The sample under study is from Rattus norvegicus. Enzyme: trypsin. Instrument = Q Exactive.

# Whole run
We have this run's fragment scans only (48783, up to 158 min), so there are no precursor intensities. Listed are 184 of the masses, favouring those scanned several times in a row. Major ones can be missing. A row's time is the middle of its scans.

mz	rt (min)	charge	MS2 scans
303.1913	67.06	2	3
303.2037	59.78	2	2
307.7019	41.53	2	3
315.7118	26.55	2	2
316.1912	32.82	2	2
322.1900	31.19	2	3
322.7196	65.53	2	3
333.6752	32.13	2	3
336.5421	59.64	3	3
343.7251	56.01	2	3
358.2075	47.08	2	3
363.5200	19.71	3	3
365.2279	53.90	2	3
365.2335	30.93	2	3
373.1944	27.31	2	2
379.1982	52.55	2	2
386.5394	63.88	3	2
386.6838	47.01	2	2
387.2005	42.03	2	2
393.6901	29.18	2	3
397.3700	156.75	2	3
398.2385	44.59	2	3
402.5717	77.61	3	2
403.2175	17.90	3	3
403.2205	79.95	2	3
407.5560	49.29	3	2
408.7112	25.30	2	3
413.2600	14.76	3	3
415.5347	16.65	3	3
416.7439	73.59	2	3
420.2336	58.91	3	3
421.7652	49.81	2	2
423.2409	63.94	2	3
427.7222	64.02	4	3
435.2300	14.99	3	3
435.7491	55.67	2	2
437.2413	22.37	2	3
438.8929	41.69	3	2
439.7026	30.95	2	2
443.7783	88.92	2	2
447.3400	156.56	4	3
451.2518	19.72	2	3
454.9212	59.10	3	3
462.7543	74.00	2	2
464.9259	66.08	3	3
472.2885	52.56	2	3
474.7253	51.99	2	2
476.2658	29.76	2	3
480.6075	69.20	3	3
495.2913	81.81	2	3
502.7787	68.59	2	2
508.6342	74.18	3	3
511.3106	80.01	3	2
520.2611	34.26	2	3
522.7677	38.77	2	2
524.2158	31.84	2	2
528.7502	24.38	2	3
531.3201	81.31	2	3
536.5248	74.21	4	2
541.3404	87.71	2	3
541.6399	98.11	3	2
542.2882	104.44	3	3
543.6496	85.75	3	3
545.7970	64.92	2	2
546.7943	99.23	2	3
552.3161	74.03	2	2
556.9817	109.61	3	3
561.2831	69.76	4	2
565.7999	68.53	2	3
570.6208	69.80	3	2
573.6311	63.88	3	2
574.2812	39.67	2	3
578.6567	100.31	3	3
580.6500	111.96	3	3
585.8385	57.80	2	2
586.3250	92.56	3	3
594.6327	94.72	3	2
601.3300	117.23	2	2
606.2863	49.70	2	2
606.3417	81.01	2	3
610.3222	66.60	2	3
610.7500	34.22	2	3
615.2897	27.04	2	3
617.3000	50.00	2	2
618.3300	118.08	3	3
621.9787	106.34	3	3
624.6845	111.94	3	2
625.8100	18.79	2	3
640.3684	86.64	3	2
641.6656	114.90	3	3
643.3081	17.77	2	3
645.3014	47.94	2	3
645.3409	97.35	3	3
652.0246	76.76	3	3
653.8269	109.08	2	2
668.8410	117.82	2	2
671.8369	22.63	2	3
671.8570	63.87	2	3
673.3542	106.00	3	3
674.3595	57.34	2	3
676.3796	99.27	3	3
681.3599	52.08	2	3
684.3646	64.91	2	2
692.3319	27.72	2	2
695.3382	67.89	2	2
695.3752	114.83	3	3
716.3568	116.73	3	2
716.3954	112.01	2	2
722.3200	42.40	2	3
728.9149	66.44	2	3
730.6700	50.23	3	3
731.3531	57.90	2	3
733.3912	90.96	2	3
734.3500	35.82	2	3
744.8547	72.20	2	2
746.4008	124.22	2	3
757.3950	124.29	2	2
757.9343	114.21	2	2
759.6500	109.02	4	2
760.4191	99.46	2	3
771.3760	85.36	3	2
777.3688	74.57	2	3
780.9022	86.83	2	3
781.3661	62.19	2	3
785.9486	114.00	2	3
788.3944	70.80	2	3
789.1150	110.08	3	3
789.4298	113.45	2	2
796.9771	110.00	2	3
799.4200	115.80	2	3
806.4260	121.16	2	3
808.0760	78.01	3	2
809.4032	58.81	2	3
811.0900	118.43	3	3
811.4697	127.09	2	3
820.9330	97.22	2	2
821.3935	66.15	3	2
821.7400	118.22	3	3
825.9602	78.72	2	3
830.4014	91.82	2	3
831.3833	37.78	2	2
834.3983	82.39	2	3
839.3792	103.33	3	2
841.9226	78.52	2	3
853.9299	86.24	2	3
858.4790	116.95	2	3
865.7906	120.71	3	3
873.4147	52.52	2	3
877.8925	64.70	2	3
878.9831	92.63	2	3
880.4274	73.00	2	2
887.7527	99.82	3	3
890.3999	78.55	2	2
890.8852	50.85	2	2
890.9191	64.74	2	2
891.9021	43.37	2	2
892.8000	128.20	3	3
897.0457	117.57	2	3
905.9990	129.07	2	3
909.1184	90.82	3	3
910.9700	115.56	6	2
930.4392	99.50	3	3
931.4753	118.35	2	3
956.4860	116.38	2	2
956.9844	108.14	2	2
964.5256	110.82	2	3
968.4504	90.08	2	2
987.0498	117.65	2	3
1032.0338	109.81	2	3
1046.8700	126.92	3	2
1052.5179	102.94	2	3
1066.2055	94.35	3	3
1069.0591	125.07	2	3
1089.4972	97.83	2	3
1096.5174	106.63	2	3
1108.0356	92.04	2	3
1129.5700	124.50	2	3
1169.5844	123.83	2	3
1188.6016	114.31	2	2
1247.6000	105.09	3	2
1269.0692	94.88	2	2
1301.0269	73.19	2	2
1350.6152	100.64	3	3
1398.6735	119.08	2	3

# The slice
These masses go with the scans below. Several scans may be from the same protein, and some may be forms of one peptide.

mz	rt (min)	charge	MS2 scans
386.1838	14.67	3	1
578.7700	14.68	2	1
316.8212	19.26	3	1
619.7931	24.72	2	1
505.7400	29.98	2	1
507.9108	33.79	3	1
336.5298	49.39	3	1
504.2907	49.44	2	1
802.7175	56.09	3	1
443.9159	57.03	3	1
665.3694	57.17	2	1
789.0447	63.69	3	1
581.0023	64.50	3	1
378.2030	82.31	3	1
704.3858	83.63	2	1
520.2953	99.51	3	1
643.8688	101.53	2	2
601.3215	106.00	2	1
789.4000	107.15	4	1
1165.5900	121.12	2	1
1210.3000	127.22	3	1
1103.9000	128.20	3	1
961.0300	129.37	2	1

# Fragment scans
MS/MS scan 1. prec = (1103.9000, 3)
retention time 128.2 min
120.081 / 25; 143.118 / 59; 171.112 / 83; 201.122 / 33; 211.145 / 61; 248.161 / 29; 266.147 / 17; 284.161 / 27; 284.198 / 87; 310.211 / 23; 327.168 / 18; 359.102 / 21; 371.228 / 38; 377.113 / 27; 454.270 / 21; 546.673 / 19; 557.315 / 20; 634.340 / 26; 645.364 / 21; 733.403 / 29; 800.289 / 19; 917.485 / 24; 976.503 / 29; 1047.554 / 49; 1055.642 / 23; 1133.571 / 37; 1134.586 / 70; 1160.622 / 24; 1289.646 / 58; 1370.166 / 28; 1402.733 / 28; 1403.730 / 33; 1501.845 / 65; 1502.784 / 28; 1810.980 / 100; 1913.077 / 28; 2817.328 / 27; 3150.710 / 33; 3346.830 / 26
Potential peptides:
1. GILSTVDTC(+57.02)ESSFTPLVVIELAQDVKEETK selected as M+1 (confidence 0.90)
From: Anoctamin (Ano10, A0ABK0LE79)
Labelled peaks:
* 120.081 = imm F
* 143.118 = a2
* 171.112 = b2
* 201.122 = LS internal
* 211.145 = PL internal
* 248.161 = y2
* 284.198 = b3
* 310.211 = PLV internal
* 359.102 = DTC(+57.02)-18 internal
* 371.228 = b4
* 377.113 = DTC(+57.02) internal
* 454.270 = b5-18
* 634.340 = y5
* 733.403 = y6
* 976.503 = y8
* 1160.622 = y10
* 1289.646 = y11
* 1402.733 = y12
* 1403.730 = y12 isotope
* 1810.980 = y16

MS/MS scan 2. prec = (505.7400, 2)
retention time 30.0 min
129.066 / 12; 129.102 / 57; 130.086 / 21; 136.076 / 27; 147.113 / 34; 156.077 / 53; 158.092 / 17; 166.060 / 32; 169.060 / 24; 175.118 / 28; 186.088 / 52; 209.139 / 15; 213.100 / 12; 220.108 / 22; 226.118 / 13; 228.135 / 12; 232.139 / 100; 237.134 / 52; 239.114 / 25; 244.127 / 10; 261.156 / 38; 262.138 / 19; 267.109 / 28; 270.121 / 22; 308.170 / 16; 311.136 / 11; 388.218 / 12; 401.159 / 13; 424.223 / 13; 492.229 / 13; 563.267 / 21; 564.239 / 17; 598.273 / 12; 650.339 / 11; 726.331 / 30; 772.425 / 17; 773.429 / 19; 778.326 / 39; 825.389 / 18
Potential peptides:
1. GQVYATEDK (confidence 0.99)
From: Popeye domain-containing protein 1 (Popdc1, Q3BCU4)
Labelled peaks:
* 129.102 = y1-18
* 130.086 = y1-17
* 136.076 = imm Y
* 147.113 = y1
* 158.092 = a2
* 169.060 = b2-17
* 186.088 = b2
* 244.127 = y2-18
* 262.138 = y2
* 492.229 = y4
* 563.267 = y5
* 726.331 = y6
* 825.389 = y7

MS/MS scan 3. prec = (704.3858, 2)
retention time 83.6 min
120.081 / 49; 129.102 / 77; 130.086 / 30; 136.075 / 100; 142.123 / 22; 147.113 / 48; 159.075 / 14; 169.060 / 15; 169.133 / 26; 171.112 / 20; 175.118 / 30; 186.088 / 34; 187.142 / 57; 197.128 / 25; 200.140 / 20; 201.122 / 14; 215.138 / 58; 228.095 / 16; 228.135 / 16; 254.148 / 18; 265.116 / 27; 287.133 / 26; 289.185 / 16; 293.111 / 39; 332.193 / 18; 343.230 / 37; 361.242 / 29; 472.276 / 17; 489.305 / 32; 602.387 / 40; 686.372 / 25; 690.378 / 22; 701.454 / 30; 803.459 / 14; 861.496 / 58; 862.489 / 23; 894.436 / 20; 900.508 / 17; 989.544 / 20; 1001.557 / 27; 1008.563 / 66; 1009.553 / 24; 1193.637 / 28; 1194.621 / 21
Potential peptides:
1. LTGQFC(+57.02)VIQTLK (confidence 0.99)
From: Popeye domain-containing protein 1 (Popdc1, Q3BCU4)
Labelled peaks:
* 120.081 = imm F
* 129.102 = y1-18
* 130.086 = y1-17
* 147.113 = y1
* 159.075 = TG internal
* 186.088 = GQ internal
* 187.142 = a2
* 197.128 = b2-18
* 215.138 = b2
* 254.148 = b3-18
* 287.133 = TGQ internal
* 343.230 = y3-18
* 361.242 = y3
* 472.276 = y4-17
* 489.305 = y4
* 602.387 = y5
* 701.454 = y6
* 861.496 = y7
* 1008.563 = y8
* 1193.637 = y10

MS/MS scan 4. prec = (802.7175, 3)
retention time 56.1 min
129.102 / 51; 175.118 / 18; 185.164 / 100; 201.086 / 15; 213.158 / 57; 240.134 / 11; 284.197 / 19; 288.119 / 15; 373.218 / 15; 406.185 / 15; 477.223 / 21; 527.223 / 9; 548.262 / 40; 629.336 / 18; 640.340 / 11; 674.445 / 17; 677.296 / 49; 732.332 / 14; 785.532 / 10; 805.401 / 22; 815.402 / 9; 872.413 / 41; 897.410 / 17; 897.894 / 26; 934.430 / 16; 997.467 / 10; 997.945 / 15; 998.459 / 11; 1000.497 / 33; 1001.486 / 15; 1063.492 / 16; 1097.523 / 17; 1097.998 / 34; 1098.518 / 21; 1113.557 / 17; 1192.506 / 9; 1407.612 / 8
Potential peptides:
1. LVAESLKEESQEEEKEAAAC(+57.02)R (confidence 0.99)
From: Anoctamin (Ano10, A0ABK0LE79)
Labelled peaks:
* 175.118 = y1
* 185.164 = a2
* 201.086 = AE internal
* 213.158 = b2
* 284.197 = b3
* 288.119 = AES internal
* 406.185 = y3
* 477.223 = y4
* 548.262 = y5
* 677.296 = y6
* 805.401 = y7
* 897.410 = y15^2
* 934.430 = y8
* 997.467 = y17^2
* 1063.492 = y9
* 1192.506 = y10
* 1407.612 = y12

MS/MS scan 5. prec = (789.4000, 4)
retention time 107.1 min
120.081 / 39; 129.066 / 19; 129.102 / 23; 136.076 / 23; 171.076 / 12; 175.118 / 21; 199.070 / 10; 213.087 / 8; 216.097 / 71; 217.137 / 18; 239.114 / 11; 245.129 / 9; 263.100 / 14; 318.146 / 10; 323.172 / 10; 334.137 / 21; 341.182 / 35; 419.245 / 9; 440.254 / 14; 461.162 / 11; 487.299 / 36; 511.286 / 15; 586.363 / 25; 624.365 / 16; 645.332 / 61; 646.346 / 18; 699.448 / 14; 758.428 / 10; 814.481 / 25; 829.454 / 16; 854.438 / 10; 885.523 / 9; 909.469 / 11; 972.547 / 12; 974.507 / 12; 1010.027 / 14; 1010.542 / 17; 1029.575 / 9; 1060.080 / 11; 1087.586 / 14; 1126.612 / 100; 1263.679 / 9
Potential peptides:
1. TNFDAFPDKVAIQLN(+0.98)DTHPSLAIPELMR (confidence 0.65)
2. TNFDAFPDKVAIQLNDTHPSLAIPELMR selected as M+1 (confidence 0.10)
From: a variant or close relative of Glycogen phosphorylase, muscle form (Pygm, P09812), if the peptide is right
Labelled peaks for the first candidate:
* 120.081 = imm F
* 175.118 = y1
* 199.070 = b2-17
* 213.087 = PD internal
* 216.097 = b2
* 239.114 = TH internal
* 245.129 = FP internal
* 263.100 = FD internal
* 323.172 = y5^2
* 334.137 = FDA internal
* 341.182 = PDK internal
* 419.245 = y3
* 461.162 = b4-17
* 511.286 = PDKVA internal
* 645.332 = y5
* 758.428 = y6
* 829.454 = y7
* 854.438 = y15^2
* 909.469 = y16-18^2
* 1010.542 = y18^2
* 1029.575 = y9
* 1060.080 = y19^2
* 1126.612 = y10
* 1263.679 = y11

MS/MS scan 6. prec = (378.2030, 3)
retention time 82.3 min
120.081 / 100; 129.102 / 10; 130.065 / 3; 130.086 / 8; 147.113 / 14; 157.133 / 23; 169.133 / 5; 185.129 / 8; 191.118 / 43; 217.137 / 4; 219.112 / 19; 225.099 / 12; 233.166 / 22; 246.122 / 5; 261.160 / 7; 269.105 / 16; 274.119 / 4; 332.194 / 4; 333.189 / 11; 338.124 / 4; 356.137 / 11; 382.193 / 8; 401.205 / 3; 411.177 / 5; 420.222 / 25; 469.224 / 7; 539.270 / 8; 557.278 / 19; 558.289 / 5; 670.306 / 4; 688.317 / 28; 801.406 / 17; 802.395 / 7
Potential peptides:
1. LAFLMHSWK (confidence 0.99)
From: Cysteine--tRNA ligase, cytoplasmic (Cars1, A6HYC6)
Labelled peaks:
* 120.081 = imm F
* 129.102 = y1-18
* 130.086 = y1-17
* 147.113 = y1
* 157.133 = a2
* 185.129 = b2
* 191.118 = AF-28 internal
* 219.112 = AF internal
* 225.099 = HS internal
* 246.122 = SW-28 internal
* 261.160 = FL internal
* 269.105 = MH internal
* 274.119 = SW internal
* 332.194 = b3
* 333.189 = y2
* 338.124 = MHS-18 internal
* 356.137 = MHS internal
* 401.205 = y6^2
* 411.177 = HSW internal
* 420.222 = y3
* 539.270 = y4-18
* 557.278 = y4
* 670.306 = y5-18
* 688.317 = y5
* 801.406 = y6

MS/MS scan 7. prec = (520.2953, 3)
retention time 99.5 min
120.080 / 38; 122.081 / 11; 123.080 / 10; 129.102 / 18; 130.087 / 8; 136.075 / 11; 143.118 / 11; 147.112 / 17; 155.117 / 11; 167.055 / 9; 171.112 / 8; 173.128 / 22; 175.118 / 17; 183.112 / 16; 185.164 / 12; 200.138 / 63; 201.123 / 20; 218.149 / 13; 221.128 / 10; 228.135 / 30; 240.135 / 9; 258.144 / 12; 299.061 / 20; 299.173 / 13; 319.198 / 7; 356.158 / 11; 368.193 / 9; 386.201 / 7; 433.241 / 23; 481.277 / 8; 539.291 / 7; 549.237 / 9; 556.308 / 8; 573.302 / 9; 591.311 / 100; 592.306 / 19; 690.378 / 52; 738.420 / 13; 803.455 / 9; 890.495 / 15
Potential peptides:
1. NLASLGLSLVASGGTAK (confidence 0.99)
From: Bifunctional purine biosynthesis protein ATIC (Atic, O35567)
Labelled peaks:
* 129.102 = y1-18
* 130.087 = y1-17
* 143.118 = LG-28 internal
* 147.112 = y1
* 171.112 = LG internal
* 200.138 = a2
* 201.123 = y2-17
* 218.149 = y2
* 228.135 = b2
* 240.135 = SLG-18 internal
* 258.144 = SLG internal
* 299.173 = b3
* 319.198 = y3
* 368.193 = b4-18
* 386.201 = b4
* 433.241 = y5
* 481.277 = b5-18
* 539.291 = b6-17
* 556.308 = b6
* 573.302 = y7-18
* 591.311 = y7
* 690.378 = y8
* 738.420 = b8-18
* 803.455 = y9
* 890.495 = y10

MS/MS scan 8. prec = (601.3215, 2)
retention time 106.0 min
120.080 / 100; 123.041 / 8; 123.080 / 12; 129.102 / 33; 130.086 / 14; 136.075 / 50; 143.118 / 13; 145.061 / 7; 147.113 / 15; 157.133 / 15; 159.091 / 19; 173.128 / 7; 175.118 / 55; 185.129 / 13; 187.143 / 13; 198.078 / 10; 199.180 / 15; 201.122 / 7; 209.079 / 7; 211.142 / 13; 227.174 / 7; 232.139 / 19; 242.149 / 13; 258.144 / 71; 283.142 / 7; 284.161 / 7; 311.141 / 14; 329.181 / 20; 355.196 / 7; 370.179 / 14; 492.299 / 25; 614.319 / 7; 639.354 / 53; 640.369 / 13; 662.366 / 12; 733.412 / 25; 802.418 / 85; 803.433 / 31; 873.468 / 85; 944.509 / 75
Potential peptides:
1. SGLAAYFFLGR (confidence 0.99)
From: Da2-17 (Cmtm6, F7FP49)
Labelled peaks:
* 120.080 = imm F
* 136.075 = imm Y
* 145.061 = b2
* 157.133 = LA-28 internal
* 175.118 = y1
* 185.129 = LA internal
* 232.139 = y2
* 242.149 = GLA internal
* 258.144 = b3
* 329.181 = b4
* 492.299 = y4
* 639.354 = y5
* 802.418 = y6
* 873.468 = y7
* 944.509 = y8

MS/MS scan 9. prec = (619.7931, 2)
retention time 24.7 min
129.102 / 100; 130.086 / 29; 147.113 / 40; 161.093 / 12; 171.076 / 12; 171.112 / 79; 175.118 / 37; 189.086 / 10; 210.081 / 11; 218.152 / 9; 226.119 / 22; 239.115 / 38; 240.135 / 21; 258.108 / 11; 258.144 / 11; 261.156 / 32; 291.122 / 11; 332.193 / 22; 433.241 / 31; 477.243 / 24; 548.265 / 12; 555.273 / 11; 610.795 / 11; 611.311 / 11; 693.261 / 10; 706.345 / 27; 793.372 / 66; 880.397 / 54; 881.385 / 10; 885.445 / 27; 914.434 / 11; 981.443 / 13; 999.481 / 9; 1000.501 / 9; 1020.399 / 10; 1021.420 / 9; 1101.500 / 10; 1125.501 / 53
Potential peptides:
1. IGSTSSSADTANK (confidence 0.99)
From: Dual E2 ubiquitin-conjugating enzyme/E3 ubiquitin-protein ligase BIRC6 (Birc6, A0A0G2JZ53)
Labelled peaks:
* 129.102 = y1-18
* 130.086 = y1-17
* 147.113 = y1
* 161.093 = ST-28 internal
* 171.076 = ST-18 internal
* 171.112 = b2
* 189.086 = ST internal
* 240.135 = b3-18
* 258.144 = b3
* 261.156 = y2
* 332.193 = y3
* 433.241 = y4
* 548.265 = y5
* 610.795 = p-18^2
* 706.345 = y7
* 793.372 = y8
* 880.397 = y9
* 981.443 = y10
* 1125.501 = y12

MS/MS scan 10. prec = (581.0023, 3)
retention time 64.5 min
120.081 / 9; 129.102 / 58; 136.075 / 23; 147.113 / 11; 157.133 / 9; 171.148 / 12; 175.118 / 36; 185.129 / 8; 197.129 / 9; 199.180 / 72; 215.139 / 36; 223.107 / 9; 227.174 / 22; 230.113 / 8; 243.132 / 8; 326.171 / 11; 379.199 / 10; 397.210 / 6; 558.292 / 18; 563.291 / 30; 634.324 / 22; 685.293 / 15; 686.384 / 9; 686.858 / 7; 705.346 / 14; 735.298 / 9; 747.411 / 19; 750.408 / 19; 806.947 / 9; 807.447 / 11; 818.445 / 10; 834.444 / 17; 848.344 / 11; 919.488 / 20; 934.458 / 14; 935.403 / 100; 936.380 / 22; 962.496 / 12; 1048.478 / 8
Potential peptides: no reliable match
Several fragments fit a peptide of similar m/z: EITALAPSTMK, 2+, precursor 581.31. Ions: y1 147.113, b2 243.132, y3 379.199, y6 634.324, y7 747.411, y8 818.445, y9 919.488

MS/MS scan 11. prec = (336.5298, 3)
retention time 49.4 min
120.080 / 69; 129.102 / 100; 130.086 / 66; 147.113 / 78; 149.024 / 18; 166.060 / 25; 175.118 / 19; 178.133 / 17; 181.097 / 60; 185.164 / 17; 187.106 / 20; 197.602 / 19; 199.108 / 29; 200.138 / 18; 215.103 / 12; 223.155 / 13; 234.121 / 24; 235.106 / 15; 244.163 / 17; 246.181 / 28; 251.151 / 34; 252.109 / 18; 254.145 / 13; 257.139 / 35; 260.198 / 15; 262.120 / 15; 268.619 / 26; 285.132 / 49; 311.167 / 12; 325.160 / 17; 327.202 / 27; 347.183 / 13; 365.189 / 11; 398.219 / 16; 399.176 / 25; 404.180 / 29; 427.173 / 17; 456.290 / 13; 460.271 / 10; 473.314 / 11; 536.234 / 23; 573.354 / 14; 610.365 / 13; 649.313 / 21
Potential peptides:
1. LHFHNLVK (confidence 0.99)
From: Nucleolar protein 56 (Nop56, F7FCF9)
Labelled peaks:
* 120.080 = imm F
* 129.102 = y1-18
* 130.086 = y1-17
* 147.113 = y1
* 223.155 = a2
* 246.181 = y2
* 251.151 = b2
* 325.160 = b5^2
* 327.202 = NLV internal
* 398.219 = b3
* 399.176 = FHN internal
* 456.290 = y4-17
* 473.314 = y4
* 536.234 = HFHN internal
* 610.365 = y5
* 649.313 = b5

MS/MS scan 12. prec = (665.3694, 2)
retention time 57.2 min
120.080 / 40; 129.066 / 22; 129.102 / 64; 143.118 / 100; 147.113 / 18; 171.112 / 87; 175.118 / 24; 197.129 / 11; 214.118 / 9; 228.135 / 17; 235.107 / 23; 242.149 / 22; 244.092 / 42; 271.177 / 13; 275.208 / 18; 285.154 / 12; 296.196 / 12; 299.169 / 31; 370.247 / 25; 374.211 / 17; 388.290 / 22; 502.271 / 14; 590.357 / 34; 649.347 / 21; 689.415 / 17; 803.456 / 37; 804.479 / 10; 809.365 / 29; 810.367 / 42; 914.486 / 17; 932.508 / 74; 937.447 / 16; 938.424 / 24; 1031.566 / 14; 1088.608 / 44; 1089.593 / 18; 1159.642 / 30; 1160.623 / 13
Potential peptides:
1. GLAGVENVSDLKK (confidence 0.99)
From: Glycogen phosphorylase, muscle form (Pygm, P09812)
Labelled peaks:
* 129.102 = y1-18
* 143.118 = a2
* 147.113 = y1
* 171.112 = b2
* 214.118 = NV internal
* 228.135 = AGV internal
* 242.149 = b3
* 271.177 = a4
* 275.208 = y2
* 299.169 = b4
* 388.290 = y3
* 590.357 = y5
* 689.415 = y6
* 803.456 = y7
* 914.486 = y8-18
* 932.508 = y8
* 1031.566 = y9
* 1088.608 = y10
* 1159.642 = y11
Likely co-fragmented peptide: GADFQC(+57.02)FQQAR, 2+, precursor 664.29. Ions: b2 129.066, y1 175.118, b3 244.092, y3 374.211, y4 502.271, y6 809.365

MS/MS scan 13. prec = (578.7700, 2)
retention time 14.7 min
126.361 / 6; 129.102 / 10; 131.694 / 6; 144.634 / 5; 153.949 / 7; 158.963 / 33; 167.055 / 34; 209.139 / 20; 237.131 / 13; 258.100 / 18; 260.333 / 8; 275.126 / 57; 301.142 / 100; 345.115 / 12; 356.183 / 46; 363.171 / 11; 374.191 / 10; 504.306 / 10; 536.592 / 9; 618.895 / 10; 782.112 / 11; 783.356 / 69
Potential peptides:
1. HHVPQHC(+57.02)NK (confidence 0.85)
From: Dual E2 ubiquitin-conjugating enzyme/E3 ubiquitin-protein ligase BIRC6 (Birc6, A0A0G2JZ53)
Labelled peaks:
* 129.102 = y1-18
* 275.126 = b2
* 356.183 = b3-18
* 374.191 = b3
* 783.356 = y6

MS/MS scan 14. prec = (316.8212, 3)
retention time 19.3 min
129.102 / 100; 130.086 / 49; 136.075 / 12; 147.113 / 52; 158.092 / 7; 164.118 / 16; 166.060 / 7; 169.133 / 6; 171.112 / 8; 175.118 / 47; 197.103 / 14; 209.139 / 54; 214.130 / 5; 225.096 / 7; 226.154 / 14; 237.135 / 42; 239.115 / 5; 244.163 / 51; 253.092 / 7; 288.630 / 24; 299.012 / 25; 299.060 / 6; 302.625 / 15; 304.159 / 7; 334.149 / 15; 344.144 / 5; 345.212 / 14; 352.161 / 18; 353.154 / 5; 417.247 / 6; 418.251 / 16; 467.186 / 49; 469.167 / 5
Potential peptides:
1. HVDDHTPK (confidence 0.99)
From: Tight junction protein ZO-1 (Tjp1, A0A0G2K2P5)
Labelled peaks:
* 129.102 = y1-18
* 130.086 = y1-17
* 147.113 = y1
* 209.139 = a2
* 225.096 = b4-18^2
* 226.154 = y2-18
* 237.135 = b2
* 239.115 = HT internal
* 244.163 = y2
* 253.092 = DH internal
* 302.625 = b5^2
* 334.149 = b3-18
* 344.144 = b6-18^2
* 345.212 = y3
* 352.161 = b3
* 353.154 = b6^2
* 467.186 = b4
* 469.167 = DDHT internal

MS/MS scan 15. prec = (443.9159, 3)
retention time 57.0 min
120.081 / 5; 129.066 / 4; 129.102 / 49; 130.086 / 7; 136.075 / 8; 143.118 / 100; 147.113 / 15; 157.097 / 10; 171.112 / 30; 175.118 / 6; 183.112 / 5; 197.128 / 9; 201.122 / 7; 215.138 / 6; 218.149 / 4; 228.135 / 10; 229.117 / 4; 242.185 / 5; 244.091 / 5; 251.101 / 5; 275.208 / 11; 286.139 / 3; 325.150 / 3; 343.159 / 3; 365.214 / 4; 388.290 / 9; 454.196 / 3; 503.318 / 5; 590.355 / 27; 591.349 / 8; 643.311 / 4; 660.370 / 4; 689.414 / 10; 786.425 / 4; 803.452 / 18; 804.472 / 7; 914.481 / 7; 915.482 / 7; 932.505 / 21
Same neutral mass as scan 12, in a different charge state and at about the same time. The peaks in common include that scan's b2, y1, y2, y3, y5, y6, y7 and y8.
Potential peptides:
1. GLAGVENVSDLKK (confidence 0.99)
From: Glycogen phosphorylase, muscle form (Pygm, P09812)
Labelled peaks:
* 129.066 = AG internal
* 129.102 = y1-18
* 130.086 = y1-17
* 143.118 = a2
* 147.113 = y1
* 157.097 = GV internal
* 171.112 = b2
* 201.122 = VE-28 internal
* 228.135 = AGV internal
* 229.117 = VE internal
* 242.185 = LK internal
* 244.091 = EN internal
* 275.208 = y2
* 286.139 = GVE internal
* 325.150 = VEN-18 internal
* 343.159 = VEN internal
* 388.290 = y3
* 503.318 = y4
* 590.355 = y5
* 689.414 = y6
* 786.425 = y7-17
* 803.452 = y7
* 914.481 = y8-18
* 915.482 = y8-17
* 932.505 = y8

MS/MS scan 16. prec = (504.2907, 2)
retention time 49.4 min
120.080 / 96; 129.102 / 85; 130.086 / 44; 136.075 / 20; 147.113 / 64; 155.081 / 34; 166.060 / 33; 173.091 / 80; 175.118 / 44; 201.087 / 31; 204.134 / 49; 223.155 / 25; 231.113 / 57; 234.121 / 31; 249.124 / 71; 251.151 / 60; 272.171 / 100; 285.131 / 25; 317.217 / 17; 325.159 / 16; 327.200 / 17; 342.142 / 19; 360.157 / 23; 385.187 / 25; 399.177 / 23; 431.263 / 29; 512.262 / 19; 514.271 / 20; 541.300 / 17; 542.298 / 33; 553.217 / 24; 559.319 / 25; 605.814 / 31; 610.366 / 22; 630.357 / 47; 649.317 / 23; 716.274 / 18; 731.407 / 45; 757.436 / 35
Same neutral mass as scan 11, in a different charge state and at about the same time. Shared peaks include scan 11's b2, b5, b5^2, y1 and y5.
Potential peptides:
1. LHFHNLVK (confidence 0.95)
From: Nucleolar protein 56 (Nop56, F7FCF9)
Labelled peaks:
* 120.080 = imm F
* 129.102 = y1-18
* 130.086 = y1-17
* 147.113 = y1
* 223.155 = a2
* 251.151 = b2
* 325.159 = b5^2
* 327.200 = NLV internal
* 399.177 = FHN internal
* 512.262 = FHNL internal
* 610.366 = y5
* 649.317 = b5
* 757.436 = y6

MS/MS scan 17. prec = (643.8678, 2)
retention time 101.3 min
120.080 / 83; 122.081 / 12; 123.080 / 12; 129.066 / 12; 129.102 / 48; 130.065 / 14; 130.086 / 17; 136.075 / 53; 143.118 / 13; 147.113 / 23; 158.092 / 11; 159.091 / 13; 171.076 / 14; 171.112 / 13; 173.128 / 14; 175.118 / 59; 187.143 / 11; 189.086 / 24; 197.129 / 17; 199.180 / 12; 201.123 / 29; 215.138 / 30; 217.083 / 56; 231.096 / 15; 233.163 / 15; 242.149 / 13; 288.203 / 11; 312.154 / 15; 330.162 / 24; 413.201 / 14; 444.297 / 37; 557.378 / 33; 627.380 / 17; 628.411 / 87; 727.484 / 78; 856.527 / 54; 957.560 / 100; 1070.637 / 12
Potential peptides:
1. TDITEVALGVLR (confidence 0.99)
From: NADPH:adrenodoxin oxidoreductase, mitochondrial (Fdxr, P56522)
Labelled peaks:
* 143.118 = VA-28 internal
* 158.092 = y1-17
* 171.112 = VA internal
* 175.118 = y1
* 187.143 = IT-28 internal
* 189.086 = a2
* 197.129 = IT-18 internal
* 215.138 = IT internal
* 217.083 = b2
* 231.096 = TE internal
* 242.149 = ALG internal
* 288.203 = y2
* 312.154 = b3-18
* 330.162 = b3
* 413.201 = b4-18
* 444.297 = y4
* 557.378 = y5
* 628.411 = y6
* 727.484 = y7
* 856.527 = y8
* 957.560 = y9
* 1070.637 = y10

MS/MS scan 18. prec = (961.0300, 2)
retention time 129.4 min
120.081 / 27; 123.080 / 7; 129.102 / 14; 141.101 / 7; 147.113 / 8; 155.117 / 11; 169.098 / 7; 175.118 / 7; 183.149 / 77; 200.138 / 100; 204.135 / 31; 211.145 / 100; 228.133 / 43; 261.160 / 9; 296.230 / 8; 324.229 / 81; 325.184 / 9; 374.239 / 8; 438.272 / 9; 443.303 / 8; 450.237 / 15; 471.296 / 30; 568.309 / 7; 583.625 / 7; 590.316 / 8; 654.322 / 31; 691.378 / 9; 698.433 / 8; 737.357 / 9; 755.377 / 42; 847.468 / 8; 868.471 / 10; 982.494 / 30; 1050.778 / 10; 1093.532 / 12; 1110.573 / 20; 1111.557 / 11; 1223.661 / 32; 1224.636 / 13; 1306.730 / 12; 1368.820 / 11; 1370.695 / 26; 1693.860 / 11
Potential peptides:
1. NIPLLFLQNITGFM(+15.99)VGK (confidence 0.99)
From: Methylcrotonoyl-CoA carboxylase beta chain, mitochondrial (Mccc2, Q5XIT9)
Labelled peaks:
* 120.081 = imm F
* 129.102 = y1-18
* 147.113 = y1
* 183.149 = IP-28 internal
* 200.138 = a2
* 204.135 = y2
* 211.145 = IP internal
* 228.133 = b2
* 261.160 = LF internal
* 324.229 = IPL internal
* 325.184 = b3
* 438.272 = b4
* 450.237 = y4
* 471.296 = PLLF internal
* 654.322 = y6
* 691.378 = y7-64
* 698.433 = b6
* 737.357 = y7-18
* 755.377 = y7
* 847.468 = y15^2
* 868.471 = y8
* 982.494 = y9
* 1093.532 = y10-17
* 1110.573 = y10
* 1223.661 = y11
* 1306.730 = b12-18
* 1370.695 = y12

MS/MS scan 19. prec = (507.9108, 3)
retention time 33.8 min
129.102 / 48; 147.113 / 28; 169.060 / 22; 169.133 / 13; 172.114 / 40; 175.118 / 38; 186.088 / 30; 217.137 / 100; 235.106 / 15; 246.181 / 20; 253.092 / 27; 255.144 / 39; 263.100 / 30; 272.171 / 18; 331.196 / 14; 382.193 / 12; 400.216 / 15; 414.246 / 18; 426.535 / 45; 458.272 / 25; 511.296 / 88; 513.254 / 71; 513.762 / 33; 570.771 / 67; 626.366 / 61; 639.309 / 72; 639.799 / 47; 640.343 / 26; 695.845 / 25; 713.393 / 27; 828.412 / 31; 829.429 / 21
Potential peptides:
1. MLHDNRDEPAAPR (confidence 0.99)
From: Isoform 2 of PDZ and LIM domain protein 3 (Pdlim3, Q66HS7-2) (or a close relative)
Labelled peaks:
* 175.118 = y1
* 217.137 = a2
* 253.092 = HD internal
* 255.144 = y2-17
* 272.171 = y2
* 382.193 = b3
* 414.246 = y4
* 426.535 = y11^3
* 511.296 = y5
* 513.254 = y9^2
* 570.771 = y10^2
* 639.309 = y11^2
* 640.343 = y6
* 695.845 = y12^2

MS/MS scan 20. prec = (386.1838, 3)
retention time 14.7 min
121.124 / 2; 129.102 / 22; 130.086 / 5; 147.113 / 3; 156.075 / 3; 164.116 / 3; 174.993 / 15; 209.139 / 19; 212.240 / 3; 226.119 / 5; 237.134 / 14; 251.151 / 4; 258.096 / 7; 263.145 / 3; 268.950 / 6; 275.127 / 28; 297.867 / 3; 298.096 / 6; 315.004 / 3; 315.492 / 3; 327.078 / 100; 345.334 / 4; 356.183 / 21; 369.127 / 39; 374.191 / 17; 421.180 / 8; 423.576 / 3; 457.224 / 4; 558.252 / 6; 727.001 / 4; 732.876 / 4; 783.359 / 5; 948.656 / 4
Same neutral mass as scan 13, at another charge and at about the same time. Recurring here: scan 13's b2, b3 and y6.
Potential peptides:
1. HHVPQHC(+57.02)NK (confidence 0.99)
From: Dual E2 ubiquitin-conjugating enzyme/E3 ubiquitin-protein ligase BIRC6 (Birc6, A0A0G2JZ53)
Labelled peaks:
* 129.102 = y1-18
* 130.086 = y1-17
* 147.113 = y1
* 275.127 = b2
* 356.183 = b3-18
* 374.191 = b3
* 421.180 = y3
* 558.252 = y4
* 783.359 = y6

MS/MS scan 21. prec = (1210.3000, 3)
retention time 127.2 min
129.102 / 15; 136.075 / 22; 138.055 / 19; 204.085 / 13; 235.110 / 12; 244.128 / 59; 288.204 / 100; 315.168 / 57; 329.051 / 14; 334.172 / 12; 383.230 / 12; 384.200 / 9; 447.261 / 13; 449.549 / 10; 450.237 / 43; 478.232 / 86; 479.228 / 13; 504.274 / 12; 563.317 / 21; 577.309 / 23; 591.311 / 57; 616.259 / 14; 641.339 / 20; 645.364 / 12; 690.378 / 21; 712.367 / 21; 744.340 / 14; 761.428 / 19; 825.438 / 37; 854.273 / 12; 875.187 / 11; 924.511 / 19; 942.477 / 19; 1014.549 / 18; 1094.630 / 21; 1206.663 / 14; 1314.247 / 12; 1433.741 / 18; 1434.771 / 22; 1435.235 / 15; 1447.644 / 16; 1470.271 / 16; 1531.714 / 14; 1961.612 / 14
Potential peptides:
1. SGVAYIVAPSGSTADKVVIEAC(+57.02)DELGIVLAHTDLR selected as M+2 (confidence 0.90)
From: Bifunctional purine biosynthesis protein ATIC (Atic, O35567)
Labelled peaks:
* 136.075 = imm Y
* 244.128 = b3
* 288.204 = y2
* 315.168 = b4
* 447.261 = VAYI internal
* 450.237 = a5
* 478.232 = b5
* 504.274 = y4
* 563.317 = a6
* 591.311 = b6
* 641.339 = y5
* 690.378 = b7
* 712.367 = y6
* 761.428 = b8
* 924.511 = y8
* 1094.630 = y10
* 1433.741 = y27^2
* 1434.771 = y13-17

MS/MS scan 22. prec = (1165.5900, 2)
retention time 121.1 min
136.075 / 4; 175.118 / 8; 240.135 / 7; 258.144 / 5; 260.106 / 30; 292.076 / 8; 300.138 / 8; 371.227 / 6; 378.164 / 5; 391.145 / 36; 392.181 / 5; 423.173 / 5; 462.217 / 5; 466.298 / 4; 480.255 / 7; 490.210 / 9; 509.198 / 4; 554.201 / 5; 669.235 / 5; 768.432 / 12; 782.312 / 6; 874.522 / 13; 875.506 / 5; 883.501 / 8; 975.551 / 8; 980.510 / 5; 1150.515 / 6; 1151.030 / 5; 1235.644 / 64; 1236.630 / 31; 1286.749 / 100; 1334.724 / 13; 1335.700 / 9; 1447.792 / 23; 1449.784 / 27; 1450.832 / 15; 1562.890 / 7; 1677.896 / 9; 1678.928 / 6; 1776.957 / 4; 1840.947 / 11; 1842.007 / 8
Potential peptides:
1. VC(+57.02)MVYDLYPTLTPLAIAYAR (confidence 0.90)
From: Bifunctional purine biosynthesis protein ATIC (Atic, O35567)
Labelled peaks:
* 136.075 = imm Y
* 175.118 = y1
* 260.106 = b2
* 292.076 = C(+57.02)M internal
* 378.164 = VYD internal
* 391.145 = b3
* 392.181 = YDL internal
* 462.217 = a4
* 466.298 = PLAIA internal
* 480.255 = y4
* 490.210 = b4
* 874.522 = y8
* 975.551 = y9
* 1286.749 = y12
* 1449.784 = y13
* 1562.890 = y14
* 1677.896 = y15
* 1840.947 = y16

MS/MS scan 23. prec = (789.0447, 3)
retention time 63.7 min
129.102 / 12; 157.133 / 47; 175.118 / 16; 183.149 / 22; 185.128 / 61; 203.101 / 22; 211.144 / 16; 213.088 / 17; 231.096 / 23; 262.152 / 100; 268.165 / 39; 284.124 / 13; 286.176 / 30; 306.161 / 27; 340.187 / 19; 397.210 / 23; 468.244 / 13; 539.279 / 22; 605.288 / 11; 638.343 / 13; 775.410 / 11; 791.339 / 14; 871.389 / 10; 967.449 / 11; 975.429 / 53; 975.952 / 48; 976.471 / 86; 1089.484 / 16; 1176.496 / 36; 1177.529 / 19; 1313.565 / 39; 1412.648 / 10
Potential peptides:
1. LATEPLEQAVHSNPSGEEVDSR (confidence 0.99)
From: Cysteine--tRNA ligase, cytoplasmic (Cars1, A6HYC6)
Labelled peaks:
* 157.133 = a2
* 175.118 = y1
* 183.149 = PL-28 internal
* 185.128 = b2
* 203.101 = TE-28 internal
* 211.144 = PL internal
* 213.088 = TE-18 internal
* 231.096 = TE internal
* 262.152 = y2
* 268.165 = b3-18
* 286.176 = b3
* 340.187 = EPL internal
* 397.210 = b4-18
* 468.244 = PLEQ internal
* 539.279 = PLEQA internal
* 605.288 = y5
* 791.339 = y7
* 967.449 = y18-17^2
* 975.429 = y9
* 975.952 = y18^2
* 1089.484 = y10
* 1176.496 = y11
* 1313.565 = y12
* 1412.648 = y13

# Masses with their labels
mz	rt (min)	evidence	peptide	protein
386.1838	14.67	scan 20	HHVPQHC(+57.02)NK	Birc6
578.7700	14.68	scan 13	HHVPQHC(+57.02)NK	Birc6
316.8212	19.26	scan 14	HVDDHTPK	Tjp1
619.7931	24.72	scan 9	IGSTSSSADTANK	Birc6
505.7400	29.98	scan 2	GQVYATEDK	Popdc1
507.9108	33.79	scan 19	MLHDNRDEPAAPR	Pdlim3 (or a close relative)
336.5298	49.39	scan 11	LHFHNLVK	Nop56
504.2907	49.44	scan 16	LHFHNLVK	Nop56
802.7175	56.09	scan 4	LVAESLKEESQEEEKEAAAC(+57.02)R	Ano10
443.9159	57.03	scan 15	GLAGVENVSDLKK	Pygm
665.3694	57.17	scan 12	GLAGVENVSDLKK	Pygm
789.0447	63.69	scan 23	LATEPLEQAVHSNPSGEEVDSR	Cars1
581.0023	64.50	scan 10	not assigned	-
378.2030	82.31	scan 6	LAFLMHSWK	Cars1
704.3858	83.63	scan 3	LTGQFC(+57.02)VIQTLK	Popdc1
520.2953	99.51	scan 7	NLASLGLSLVASGGTAK	Atic
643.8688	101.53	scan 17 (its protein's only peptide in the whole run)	TDITEVALGVLR	Fdxr (rests on one peptide)
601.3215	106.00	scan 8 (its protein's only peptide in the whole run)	SGLAAYFFLGR	Cmtm6 (rests on one peptide)
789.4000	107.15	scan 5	TNFDAFPDKVAIQLN(+0.98)DTHPSLAIPELMR (uncertain)	a variant or close relative of Pygm, if the peptide is right
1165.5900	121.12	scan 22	VC(+57.02)MVYDLYPTLTPLAIAYAR	Atic
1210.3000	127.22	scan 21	SGVAYIVAPSGSTADKVVIEAC(+57.02)DELGIVLAHTDLR selected as M+2	Atic
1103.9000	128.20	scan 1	GILSTVDTC(+57.02)ESSFTPLVVIELAQDVKEETK selected as M+1	Ano10
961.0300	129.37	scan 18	NIPLLFLQNITGFM(+15.99)VGK	Mccc2

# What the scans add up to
- Scans 1 and 4: 2 peptides of Anoctamin (Ano10, A0ABK0LE79). These scans cover residues 159-188 and 798-818 of its 844 residues.
- Scans 2 and 3: 2 peptides of Popeye domain-containing protein 1 (Popdc1, Q3BCU4). These scans cover residues 145-156 and 158-166 of its 356 residues.
- Scans 6 and 23: 2 peptides of Cysteine--tRNA ligase, cytoplasmic (Cars1, A6HYC6). These scans cover residues 244-265 and 514-522 of its 831 residues.
- Scans 7, 21 and 22: 3 peptides of Bifunctional purine biosynthesis protein ATIC (Atic, O35567). These scans cover residues 23-39, 286-305 and 554-588 of its 592 residues.
- Scans 9, 13 and 20: 2 peptides of Dual E2 ubiquitin-conjugating enzyme/E3 ubiquitin-protein ligase BIRC6 (Birc6, A0A0G2JZ53). These scans cover residues 3757-3765 and 4037-4049 of its 4949 residues.